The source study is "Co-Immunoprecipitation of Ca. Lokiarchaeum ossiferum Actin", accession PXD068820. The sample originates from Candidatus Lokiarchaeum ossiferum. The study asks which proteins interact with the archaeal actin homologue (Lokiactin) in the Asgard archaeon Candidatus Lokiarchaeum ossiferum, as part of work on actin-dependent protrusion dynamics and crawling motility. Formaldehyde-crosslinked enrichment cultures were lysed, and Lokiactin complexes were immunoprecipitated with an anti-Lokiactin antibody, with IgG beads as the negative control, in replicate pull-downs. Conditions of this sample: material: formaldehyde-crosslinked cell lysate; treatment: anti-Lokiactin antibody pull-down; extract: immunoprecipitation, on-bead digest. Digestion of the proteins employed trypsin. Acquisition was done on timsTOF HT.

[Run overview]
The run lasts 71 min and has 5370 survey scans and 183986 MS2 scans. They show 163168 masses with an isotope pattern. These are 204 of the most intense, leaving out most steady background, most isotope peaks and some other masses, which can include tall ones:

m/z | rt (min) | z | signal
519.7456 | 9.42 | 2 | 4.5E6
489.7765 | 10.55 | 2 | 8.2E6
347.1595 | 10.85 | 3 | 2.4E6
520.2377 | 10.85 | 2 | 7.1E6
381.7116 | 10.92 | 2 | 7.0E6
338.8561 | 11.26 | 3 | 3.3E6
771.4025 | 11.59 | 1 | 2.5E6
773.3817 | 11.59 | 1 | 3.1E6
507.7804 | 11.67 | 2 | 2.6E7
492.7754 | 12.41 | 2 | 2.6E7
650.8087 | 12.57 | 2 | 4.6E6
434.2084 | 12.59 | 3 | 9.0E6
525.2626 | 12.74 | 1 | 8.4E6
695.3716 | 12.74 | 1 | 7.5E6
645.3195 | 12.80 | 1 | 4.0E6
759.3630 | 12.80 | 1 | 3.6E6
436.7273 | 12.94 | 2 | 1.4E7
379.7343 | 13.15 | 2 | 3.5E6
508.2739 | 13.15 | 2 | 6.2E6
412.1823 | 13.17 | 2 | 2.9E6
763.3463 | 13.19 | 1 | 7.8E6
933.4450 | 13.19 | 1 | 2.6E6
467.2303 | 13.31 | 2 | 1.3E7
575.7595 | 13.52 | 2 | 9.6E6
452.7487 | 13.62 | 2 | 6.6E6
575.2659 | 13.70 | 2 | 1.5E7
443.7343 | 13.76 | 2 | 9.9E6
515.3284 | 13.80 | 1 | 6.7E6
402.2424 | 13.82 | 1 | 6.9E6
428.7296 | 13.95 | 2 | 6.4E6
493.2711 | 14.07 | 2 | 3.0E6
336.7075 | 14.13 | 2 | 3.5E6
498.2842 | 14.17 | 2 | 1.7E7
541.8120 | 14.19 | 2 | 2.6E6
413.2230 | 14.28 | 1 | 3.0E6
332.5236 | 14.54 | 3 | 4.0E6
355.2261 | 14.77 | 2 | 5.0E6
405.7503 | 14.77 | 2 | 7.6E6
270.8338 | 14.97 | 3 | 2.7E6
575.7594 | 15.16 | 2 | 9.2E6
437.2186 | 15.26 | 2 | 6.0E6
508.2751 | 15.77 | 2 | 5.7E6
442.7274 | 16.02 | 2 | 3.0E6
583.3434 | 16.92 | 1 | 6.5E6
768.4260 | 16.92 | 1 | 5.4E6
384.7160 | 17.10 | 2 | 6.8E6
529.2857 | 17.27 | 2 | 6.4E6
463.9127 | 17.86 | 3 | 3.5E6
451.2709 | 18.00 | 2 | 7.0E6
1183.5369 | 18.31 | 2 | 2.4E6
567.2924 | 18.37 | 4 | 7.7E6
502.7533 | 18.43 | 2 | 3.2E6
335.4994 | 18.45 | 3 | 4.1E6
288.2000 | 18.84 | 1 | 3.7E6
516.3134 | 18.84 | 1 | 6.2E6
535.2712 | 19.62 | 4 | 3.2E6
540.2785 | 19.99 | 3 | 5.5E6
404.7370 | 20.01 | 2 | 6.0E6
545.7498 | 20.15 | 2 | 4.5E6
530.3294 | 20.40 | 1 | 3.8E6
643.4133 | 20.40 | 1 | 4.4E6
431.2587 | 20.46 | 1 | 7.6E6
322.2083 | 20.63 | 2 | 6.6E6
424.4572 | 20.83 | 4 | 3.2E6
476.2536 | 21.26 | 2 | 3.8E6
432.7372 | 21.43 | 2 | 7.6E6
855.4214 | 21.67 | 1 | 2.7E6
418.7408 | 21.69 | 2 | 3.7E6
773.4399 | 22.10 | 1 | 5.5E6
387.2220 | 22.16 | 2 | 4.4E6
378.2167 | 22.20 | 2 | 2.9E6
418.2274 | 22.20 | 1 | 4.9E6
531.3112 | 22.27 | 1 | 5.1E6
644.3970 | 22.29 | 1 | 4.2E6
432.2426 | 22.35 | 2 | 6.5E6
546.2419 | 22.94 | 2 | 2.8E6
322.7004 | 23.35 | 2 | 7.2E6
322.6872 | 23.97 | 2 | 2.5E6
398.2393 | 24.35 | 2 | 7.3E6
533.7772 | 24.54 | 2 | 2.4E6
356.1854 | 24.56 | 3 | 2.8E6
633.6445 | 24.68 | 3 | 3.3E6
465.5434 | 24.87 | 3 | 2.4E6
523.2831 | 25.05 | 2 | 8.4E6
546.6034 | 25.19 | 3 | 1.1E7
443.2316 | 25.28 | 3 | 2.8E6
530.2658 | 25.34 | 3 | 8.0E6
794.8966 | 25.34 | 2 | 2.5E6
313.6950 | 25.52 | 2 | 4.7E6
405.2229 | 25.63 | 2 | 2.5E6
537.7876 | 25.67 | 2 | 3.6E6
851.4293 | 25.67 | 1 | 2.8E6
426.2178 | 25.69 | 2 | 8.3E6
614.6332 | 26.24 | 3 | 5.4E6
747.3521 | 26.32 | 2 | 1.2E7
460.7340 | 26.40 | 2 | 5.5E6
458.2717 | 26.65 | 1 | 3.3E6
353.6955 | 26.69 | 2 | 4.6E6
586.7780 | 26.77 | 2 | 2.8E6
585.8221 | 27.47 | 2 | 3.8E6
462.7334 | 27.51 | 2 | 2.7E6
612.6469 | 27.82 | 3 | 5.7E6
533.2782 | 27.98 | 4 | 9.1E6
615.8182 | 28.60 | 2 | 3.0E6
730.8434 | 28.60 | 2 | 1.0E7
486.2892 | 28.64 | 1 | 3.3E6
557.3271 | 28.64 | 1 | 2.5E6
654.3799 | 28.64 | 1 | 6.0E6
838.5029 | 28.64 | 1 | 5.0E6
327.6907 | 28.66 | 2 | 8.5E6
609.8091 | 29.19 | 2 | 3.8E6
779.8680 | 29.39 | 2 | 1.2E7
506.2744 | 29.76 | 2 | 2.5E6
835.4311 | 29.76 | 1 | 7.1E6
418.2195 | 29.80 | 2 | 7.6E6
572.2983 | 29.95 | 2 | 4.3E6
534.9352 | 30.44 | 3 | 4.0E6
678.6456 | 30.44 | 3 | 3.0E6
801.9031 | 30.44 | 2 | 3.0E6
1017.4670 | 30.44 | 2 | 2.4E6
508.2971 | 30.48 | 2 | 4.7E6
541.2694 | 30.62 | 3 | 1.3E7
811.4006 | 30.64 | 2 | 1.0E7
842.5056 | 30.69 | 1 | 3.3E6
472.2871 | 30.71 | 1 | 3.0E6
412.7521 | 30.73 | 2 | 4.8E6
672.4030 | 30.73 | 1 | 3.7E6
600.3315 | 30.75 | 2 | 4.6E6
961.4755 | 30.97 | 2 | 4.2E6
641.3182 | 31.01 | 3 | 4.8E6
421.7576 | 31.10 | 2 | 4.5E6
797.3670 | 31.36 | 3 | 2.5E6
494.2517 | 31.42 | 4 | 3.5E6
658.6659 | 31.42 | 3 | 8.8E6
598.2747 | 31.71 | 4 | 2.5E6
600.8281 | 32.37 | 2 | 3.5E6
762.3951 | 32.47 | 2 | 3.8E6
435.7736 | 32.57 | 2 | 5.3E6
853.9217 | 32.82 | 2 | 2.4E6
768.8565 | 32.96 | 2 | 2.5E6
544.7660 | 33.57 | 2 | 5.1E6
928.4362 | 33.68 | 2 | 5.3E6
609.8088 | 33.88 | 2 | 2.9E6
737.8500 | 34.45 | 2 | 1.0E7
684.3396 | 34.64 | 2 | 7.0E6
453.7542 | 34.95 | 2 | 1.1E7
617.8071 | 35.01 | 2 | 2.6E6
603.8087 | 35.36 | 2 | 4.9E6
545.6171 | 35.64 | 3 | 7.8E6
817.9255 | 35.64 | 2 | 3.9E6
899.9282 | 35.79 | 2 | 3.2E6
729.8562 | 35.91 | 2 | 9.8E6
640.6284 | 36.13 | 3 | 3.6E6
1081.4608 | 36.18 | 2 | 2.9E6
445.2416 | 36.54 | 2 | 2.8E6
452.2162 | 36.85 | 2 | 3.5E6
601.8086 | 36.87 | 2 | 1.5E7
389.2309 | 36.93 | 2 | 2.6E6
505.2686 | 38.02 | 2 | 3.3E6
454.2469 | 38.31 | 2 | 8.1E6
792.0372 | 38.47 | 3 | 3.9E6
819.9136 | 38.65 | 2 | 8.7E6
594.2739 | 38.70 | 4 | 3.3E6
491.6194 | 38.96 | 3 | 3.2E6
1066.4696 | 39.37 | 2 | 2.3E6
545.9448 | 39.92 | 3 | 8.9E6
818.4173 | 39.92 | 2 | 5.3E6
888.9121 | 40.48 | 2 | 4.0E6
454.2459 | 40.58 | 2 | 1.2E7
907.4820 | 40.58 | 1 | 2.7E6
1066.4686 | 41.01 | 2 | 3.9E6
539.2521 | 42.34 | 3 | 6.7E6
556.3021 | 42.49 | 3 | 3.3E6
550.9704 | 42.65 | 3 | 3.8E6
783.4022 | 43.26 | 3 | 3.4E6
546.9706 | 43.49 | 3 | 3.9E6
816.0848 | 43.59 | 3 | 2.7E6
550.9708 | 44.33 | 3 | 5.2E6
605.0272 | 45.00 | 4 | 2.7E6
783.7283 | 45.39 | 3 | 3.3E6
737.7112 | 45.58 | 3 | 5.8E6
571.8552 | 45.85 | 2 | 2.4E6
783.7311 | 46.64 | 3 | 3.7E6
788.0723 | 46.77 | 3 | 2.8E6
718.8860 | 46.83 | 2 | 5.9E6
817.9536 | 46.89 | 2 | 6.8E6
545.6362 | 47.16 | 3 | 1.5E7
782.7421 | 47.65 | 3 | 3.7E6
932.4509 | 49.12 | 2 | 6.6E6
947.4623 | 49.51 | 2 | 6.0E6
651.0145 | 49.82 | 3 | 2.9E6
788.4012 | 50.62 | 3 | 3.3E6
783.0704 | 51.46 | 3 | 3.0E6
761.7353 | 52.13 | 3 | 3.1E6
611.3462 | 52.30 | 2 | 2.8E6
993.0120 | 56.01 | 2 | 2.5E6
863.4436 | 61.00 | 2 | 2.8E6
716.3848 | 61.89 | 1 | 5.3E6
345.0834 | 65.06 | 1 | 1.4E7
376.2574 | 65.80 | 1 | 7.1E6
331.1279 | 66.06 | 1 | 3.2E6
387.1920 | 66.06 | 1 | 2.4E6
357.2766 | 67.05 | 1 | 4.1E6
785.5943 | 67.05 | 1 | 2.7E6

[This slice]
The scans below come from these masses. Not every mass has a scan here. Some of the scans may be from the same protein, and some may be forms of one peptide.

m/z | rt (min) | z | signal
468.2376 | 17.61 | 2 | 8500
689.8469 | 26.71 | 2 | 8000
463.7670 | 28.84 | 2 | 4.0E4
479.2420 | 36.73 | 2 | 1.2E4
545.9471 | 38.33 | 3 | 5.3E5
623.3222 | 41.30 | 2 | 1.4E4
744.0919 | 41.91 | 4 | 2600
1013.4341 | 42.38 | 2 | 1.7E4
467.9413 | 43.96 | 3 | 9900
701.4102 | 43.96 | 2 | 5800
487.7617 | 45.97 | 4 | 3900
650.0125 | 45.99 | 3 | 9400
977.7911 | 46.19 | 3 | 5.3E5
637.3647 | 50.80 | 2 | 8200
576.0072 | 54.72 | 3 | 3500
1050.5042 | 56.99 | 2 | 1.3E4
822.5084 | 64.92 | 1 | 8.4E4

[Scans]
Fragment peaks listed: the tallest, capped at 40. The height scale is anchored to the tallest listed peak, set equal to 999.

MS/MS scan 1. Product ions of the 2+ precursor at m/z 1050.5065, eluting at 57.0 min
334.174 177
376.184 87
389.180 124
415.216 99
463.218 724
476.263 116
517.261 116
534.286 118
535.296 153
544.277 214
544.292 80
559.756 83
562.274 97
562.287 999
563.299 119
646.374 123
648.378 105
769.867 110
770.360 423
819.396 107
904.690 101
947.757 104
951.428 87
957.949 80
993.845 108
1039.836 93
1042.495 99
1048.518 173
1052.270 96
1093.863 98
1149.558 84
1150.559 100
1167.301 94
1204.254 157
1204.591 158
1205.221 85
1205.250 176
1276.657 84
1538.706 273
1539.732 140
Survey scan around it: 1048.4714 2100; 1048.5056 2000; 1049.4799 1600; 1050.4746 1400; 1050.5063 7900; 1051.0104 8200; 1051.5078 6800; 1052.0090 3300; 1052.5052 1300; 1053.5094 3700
Proposed sequence: VSFEVPEYTADTDGLGMLR 90%
Explained peaks:
476.263: y4
646.374: y6
1048.518: y10
1149.558: y11
1538.706: y14
769.867: y14++
819.396: y15++
334.174: b3
463.218: b4
562.287: b5
951.428: b8
544.277: b5-H2O
770.360: b7-H2O
376.184: int(FEV)
1150.559: y11 13C

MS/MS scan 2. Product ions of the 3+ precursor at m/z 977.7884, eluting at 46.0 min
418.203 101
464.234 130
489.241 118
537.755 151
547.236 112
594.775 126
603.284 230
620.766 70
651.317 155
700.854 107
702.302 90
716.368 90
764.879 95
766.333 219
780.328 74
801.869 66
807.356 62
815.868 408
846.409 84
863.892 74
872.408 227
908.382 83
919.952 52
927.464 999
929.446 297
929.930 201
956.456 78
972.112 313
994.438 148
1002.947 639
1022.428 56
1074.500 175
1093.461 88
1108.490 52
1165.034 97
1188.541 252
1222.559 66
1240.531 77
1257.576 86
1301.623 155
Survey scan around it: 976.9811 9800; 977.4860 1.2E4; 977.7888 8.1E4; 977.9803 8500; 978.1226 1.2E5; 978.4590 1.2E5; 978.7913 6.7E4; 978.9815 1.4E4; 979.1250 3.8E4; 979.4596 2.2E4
Proposed sequence: TGM(+31.99)DDGARISGFLVWDSSYAEYRFR 35% or something else 65%
Explained peaks:
846.409: y13++
919.952: y14++
1093.461: b11
547.236: b11++
1240.531: b12
620.766: b12++
1074.500: y8-NH3
537.755: y8-NH3++
972.112: prec-NH3+++

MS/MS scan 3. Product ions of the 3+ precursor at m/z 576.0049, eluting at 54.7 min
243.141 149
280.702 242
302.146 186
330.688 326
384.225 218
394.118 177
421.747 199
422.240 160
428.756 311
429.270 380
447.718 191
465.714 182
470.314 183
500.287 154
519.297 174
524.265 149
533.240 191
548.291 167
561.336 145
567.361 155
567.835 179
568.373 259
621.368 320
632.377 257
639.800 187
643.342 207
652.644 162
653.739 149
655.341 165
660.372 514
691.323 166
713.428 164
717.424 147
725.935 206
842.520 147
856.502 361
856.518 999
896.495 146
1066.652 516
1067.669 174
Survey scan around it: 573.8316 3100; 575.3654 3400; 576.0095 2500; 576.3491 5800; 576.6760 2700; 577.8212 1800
Proposed sequence: YLGNVIPIPLEEIKK 60% or something else 40%
Explained peaks:
856.518: y7
428.756: y7++
1066.652: y9
660.372: b6
643.342: b6-NH3
632.377: a6
384.225: int(LGNV)

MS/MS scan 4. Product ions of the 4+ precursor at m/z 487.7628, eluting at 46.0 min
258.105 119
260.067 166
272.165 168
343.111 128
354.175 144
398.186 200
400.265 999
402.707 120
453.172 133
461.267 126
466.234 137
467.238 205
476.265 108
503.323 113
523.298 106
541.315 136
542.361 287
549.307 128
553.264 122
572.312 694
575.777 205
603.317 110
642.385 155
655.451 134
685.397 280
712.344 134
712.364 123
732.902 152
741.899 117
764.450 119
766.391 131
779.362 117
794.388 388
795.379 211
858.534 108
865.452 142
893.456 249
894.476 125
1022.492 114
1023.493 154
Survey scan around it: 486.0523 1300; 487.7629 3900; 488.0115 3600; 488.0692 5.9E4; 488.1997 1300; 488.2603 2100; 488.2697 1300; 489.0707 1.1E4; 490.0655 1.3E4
Proposed sequence: YFRPTEVEQLLGDPRK 99%
Explained peaks:
400.265: y3
572.312: y5
685.397: y6
467.238: b3
794.388: b6
893.456: b7
1022.492: b8
575.777: b9++
766.391: a6
865.452: a7

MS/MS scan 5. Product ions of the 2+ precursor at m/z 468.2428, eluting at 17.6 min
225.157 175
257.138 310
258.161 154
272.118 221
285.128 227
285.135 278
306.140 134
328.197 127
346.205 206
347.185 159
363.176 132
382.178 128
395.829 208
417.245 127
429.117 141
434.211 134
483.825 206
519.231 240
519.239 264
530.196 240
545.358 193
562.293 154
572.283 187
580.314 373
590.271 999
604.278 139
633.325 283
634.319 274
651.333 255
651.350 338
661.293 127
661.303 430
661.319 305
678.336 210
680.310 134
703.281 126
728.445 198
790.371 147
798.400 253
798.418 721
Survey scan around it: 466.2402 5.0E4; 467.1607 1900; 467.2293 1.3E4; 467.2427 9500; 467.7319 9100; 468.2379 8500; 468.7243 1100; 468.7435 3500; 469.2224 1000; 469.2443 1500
Proposed sequence: HFAYAAQK 99%
Explained peaks:
346.205: y3
417.245: y4
580.314: y5
651.350: y6
798.418: y7
285.135: b2
519.231: b4
590.271: b5
661.303: b6
328.197: y3-H2O
634.319: y6-NH3
257.138: a2
382.178: int(FAY)

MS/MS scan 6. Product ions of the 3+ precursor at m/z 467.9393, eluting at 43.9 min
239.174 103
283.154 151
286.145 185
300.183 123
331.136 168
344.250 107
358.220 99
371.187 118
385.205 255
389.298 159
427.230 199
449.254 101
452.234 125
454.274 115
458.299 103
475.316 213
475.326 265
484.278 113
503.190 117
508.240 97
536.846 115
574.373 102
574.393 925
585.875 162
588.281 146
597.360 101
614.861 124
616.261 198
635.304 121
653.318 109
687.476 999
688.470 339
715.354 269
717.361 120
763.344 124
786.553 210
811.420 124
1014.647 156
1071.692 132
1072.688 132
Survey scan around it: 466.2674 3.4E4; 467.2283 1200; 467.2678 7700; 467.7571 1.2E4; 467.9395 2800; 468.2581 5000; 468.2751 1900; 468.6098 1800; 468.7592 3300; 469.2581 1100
Proposed sequence: AC(+57.02)VGDLVIVSIKK 99%
Explained peaks:
475.326: y4
574.393: y5
687.476: y6
786.553: y7
1014.647: y9
1071.692: y10
585.875: y11++
503.190: b5
715.354: b7
458.299: y4-NH3
1072.688: y10 13C

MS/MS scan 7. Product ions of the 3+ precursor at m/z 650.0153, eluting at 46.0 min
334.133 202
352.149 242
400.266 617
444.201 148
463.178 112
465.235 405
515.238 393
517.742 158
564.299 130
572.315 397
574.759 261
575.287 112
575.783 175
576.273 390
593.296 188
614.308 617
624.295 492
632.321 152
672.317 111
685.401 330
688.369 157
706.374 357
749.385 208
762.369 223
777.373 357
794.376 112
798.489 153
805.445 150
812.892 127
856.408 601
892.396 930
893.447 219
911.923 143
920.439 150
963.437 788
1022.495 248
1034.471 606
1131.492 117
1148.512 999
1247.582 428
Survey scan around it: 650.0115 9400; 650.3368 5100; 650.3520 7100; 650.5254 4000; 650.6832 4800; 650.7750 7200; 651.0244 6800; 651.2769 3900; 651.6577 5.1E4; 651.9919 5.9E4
Same neutral mass as scan 4, at another charge and at about the same time. The peaks in common include scan 4's b6, b7, b8, b9++, y3, y5 and y6.
Proposed sequence: YFRPTEVEQLLGDPRK 99%
Explained peaks:
400.266: y3
572.315: y5
685.401: y6
798.489: y7
564.299: b4
794.376: b6
893.447: b7
1022.495: b8
575.783: b9++
632.321: b10++

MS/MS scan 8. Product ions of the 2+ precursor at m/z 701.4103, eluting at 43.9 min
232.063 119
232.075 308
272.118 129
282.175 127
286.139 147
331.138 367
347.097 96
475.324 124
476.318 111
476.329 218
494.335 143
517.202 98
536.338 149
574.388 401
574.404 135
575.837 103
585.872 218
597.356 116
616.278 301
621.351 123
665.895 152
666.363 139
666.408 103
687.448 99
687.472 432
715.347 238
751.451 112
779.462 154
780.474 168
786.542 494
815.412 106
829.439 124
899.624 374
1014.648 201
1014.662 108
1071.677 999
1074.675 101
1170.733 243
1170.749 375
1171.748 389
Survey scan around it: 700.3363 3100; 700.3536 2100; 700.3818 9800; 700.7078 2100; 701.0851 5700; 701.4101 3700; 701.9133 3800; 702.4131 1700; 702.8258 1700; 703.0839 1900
The same neutral mass as scan 6, at another charge and at about the same time. The peaks in common include that scan's b7, y4, y5, y6, y7, y9, y10 and y11++.
Proposed sequence: AC(+57.02)VGDLVIVSIKK 99%
Explained peaks:
475.324: y4
574.388: y5
687.472: y6
786.542: y7
899.624: y8
1014.662: y9
1071.677: y10
536.338: y10++
1170.749: y11
585.872: y11++
665.895: y12++
232.075: b2
331.138: b3
616.278: b6
715.347: b7
286.139: int(GDL)
1171.748: y11 13C

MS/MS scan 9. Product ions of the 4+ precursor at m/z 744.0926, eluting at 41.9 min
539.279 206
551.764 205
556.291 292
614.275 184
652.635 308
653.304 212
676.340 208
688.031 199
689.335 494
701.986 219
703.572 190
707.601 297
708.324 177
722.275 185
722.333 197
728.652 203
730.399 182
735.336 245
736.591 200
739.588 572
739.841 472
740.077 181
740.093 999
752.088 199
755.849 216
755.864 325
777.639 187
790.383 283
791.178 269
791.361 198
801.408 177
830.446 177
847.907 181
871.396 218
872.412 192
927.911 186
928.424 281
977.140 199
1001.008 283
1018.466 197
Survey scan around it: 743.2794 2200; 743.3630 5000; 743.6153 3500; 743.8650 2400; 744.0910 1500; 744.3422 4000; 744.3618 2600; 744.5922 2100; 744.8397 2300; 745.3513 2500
Proposed sequence: EWQRGDVFTC(+57.02)SVMHEALHNHYTQK 90%
Explained peaks:
539.279: y4
676.340: y5
790.383: y6
556.291: y9++
689.335: y11++
847.907: y14++
927.911: y15++
652.635: y16+++
871.396: b7
1018.466: b8
728.652: b18+++
739.588: prec-H2O++++
739.841: prec-NH3++++
740.093: prec-NH3++++ 13C

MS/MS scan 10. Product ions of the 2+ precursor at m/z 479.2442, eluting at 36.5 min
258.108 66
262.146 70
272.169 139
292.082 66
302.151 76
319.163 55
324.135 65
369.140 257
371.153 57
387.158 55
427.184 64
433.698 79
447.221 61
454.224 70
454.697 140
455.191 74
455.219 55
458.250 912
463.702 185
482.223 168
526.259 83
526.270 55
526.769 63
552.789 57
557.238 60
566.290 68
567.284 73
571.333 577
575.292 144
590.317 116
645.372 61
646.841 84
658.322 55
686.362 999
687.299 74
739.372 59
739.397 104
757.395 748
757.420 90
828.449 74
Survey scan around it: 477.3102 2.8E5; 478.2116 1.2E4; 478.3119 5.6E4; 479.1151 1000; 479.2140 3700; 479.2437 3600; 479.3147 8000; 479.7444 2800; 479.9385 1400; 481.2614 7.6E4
Proposed sequence: EAADLWPR 99%
Explained peaks:
272.169: y2
458.250: y3
571.333: y4
686.362: y5
757.395: y6
828.449: y7
387.158: b4
739.397: y6-H2O
369.140: b4-H2O
482.223: b5-H2O
258.108: int(AAD)

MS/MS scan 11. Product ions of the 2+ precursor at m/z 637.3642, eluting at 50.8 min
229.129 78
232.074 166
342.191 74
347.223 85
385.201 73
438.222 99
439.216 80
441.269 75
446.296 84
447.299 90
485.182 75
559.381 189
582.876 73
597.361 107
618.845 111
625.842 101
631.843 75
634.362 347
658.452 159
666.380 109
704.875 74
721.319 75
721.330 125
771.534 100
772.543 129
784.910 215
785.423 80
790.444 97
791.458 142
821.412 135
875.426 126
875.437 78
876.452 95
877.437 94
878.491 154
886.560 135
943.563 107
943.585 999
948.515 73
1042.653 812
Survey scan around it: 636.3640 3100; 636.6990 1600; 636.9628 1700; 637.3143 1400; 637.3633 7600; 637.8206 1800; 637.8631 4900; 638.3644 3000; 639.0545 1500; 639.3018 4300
Compared with scan 8, this peptide measures about 128.09 Da lighter. The peaks in common include that scan's b2. Shifted by that mass: that scan's y4 to 347.223 (y3 here), y5 to 446.296 (y4 here), y6 to 559.381 (y5 here), y7 to 658.452 (y6 here), y8 to 771.534 (y7 here).
Proposed sequence: AC(+57.02)VGDLVIVSIK 99%
Explained peaks:
347.223: y3
446.296: y4
559.381: y5
658.452: y6
771.534: y7
886.560: y8
943.585: y9
1042.653: y10
232.074: b2
485.182: b5-H2O
441.269: int(DLVI)

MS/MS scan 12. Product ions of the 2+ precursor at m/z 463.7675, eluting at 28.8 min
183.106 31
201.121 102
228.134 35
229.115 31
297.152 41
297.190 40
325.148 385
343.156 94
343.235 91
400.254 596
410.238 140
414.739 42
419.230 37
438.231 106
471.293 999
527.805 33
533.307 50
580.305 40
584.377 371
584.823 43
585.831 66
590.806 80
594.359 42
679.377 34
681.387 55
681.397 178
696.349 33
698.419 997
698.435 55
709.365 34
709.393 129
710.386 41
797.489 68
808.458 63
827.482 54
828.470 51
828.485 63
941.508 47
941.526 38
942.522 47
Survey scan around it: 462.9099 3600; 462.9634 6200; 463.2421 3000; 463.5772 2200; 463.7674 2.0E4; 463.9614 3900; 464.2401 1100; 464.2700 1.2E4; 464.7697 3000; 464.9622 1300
Proposed sequence: no reliable match

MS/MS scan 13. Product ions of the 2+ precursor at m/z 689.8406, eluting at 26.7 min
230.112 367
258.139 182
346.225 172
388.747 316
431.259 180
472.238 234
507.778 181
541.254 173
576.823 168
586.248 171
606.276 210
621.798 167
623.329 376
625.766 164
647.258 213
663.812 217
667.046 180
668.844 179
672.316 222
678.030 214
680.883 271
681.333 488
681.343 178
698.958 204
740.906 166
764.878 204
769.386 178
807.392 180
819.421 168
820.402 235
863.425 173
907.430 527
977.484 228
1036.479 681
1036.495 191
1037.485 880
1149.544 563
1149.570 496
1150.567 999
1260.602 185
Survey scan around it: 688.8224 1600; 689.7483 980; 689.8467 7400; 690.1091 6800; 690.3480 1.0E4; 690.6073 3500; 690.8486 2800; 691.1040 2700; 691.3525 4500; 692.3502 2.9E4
Proposed sequence: TQIESTLNDTEK 90%
Explained peaks:
606.276: y5
820.402: y7
907.430: y8
1036.479: y9
1149.570: y10
230.112: b2
472.238: b4
1260.602: y11-NH3
541.254: b5-H2O
681.333: prec-NH3++
1037.485: y9 13C

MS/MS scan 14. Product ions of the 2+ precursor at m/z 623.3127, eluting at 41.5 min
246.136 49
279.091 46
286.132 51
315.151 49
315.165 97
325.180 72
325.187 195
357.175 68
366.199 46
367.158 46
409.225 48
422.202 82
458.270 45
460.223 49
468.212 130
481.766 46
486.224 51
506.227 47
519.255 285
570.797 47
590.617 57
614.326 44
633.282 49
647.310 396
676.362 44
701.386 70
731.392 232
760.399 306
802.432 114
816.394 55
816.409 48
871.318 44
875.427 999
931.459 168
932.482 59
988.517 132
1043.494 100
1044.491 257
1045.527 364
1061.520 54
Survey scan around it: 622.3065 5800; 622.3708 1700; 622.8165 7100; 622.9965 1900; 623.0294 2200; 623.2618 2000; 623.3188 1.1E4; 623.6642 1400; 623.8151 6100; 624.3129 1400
Proposed sequence: EAGIDLQWEGK 99%
Explained peaks:
519.255: y4
647.310: y5
760.399: y6
875.427: y7
988.517: y8
1045.527: y9
486.224: b5
315.165: y3-H2O
315.151: y5-H2O++
468.212: b5-H2O
357.175: int(DLQ)

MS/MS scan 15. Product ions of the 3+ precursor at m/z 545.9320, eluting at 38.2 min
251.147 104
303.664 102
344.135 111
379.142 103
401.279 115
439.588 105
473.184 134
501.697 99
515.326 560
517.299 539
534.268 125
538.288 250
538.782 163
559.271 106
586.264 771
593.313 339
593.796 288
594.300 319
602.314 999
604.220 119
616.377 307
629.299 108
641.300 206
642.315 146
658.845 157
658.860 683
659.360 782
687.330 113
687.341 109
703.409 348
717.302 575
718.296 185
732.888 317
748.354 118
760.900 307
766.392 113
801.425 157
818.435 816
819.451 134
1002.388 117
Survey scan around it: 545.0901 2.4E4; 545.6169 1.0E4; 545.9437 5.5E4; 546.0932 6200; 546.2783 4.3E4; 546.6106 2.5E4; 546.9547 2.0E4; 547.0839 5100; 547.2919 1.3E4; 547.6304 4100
Proposed sequence: LHYGDMTDSTNLIR 99%
Explained peaks:
401.279: y3
515.326: y4
616.377: y5
703.409: y6
818.435: y7
251.147: b2
586.264: b5
717.302: b6
1002.388: b9-H2O
501.697: b9-H2O++

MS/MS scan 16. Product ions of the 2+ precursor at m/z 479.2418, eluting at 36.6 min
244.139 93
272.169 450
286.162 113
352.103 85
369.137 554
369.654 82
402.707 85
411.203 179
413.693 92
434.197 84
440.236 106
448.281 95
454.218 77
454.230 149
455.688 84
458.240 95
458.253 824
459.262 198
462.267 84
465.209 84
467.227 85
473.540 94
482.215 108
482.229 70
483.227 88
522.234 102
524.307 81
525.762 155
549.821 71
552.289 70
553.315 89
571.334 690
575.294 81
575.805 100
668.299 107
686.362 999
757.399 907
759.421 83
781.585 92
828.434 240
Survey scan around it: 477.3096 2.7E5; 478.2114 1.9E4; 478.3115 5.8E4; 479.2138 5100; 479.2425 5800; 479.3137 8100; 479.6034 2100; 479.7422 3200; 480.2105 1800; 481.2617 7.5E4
The same precursor as scan 10 and at about the same time. Recurring here: scan 10's y2, y3, y4, y5, y6 and y7.
Proposed sequence: EAADLWPR 99%
Explained peaks:
272.169: y2
458.253: y3
571.334: y4
686.362: y5
757.399: y6
828.434: y7
440.236: y3-H2O
369.137: b4-H2O
482.229: b5-H2O
668.299: b6-H2O

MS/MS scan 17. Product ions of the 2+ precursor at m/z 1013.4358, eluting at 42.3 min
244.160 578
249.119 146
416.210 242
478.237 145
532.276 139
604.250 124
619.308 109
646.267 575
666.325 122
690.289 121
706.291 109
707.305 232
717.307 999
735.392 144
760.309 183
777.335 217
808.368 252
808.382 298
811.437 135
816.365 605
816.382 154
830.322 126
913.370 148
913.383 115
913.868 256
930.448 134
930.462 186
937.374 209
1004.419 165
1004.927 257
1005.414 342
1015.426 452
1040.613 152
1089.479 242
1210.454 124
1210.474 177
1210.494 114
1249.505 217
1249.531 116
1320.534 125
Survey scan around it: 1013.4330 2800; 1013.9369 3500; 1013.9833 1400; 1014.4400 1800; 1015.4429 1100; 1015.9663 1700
Proposed sequence: ISFEDNAC(+57.02)C(+57.02)IVADDGDPK 90%
Explained peaks:
416.210: y4
646.267: y6
717.307: y7
816.382: y8
1089.479: y10
1249.531: y11
1320.534: y12
913.370: y16++
706.291: b6
777.335: b7
937.374: b8
1210.494: b10
760.309: b7-NH3
1004.419: prec-H2O++
1004.927: prec-NH3++
913.868: y16++ 13C

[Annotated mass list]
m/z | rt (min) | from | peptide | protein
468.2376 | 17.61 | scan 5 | HFAYAAQK | Uncharacterized protein (A0ABY6HPV7)
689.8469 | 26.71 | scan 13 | TQIESTLNDTEK | pelA
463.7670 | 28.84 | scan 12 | unknown | -
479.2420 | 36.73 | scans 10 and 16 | EAADLWPR | rpl14
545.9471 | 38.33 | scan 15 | LHYGDMTDSTNLIR | gmd
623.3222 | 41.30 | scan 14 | EAGIDLQWEGK | gmd
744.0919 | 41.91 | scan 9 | EWQRGDVFTC(+57.02)SVMHEALHNHYTQK | -
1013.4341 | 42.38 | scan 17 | ISFEDNAC(+57.02)C(+57.02)IVADDGDPK | rpl14
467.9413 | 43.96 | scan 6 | AC(+57.02)VGDLVIVSIKK | rpl14
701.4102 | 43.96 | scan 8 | AC(+57.02)VGDLVIVSIKK | rpl14
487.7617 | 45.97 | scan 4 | YFRPTEVEQLLGDPRK | gmd
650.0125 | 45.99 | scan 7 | YFRPTEVEQLLGDPRK | gmd
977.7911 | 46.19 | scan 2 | TGM(+31.99)DDGARISGFLVWDSSYAEYRFR (only a guess) | uppS, if the peptide is right
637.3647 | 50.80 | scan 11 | AC(+57.02)VGDLVIVSIK | rpl14
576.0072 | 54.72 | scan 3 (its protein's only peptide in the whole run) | YLGNVIPIPLEEIKK (uncertain) | N-acetyltransferase domain-containing protein (A0ABY6HPD4), if the peptide is right (rests on one peptide)
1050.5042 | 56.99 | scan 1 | VSFEVPEYTADTDGLGMLR | gmd
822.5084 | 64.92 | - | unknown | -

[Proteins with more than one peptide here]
- Scans 1, 4, 7, 14 and 15: 4 peptides of GDP-mannose 4,6-dehydratase (gmd, A0ABY6HZN3). These scans cover residues 63-76, 97-115, 272-282 and 304-319 of its 354 residues.
- Scans 6, 8, 10, 11, 16 and 17: 4 peptides of Large ribosomal subunit protein uL14 (rpl14, A0ABY6HUT2). These scans cover residues 57-69, 98-115 and 126-133 of its 142 residues.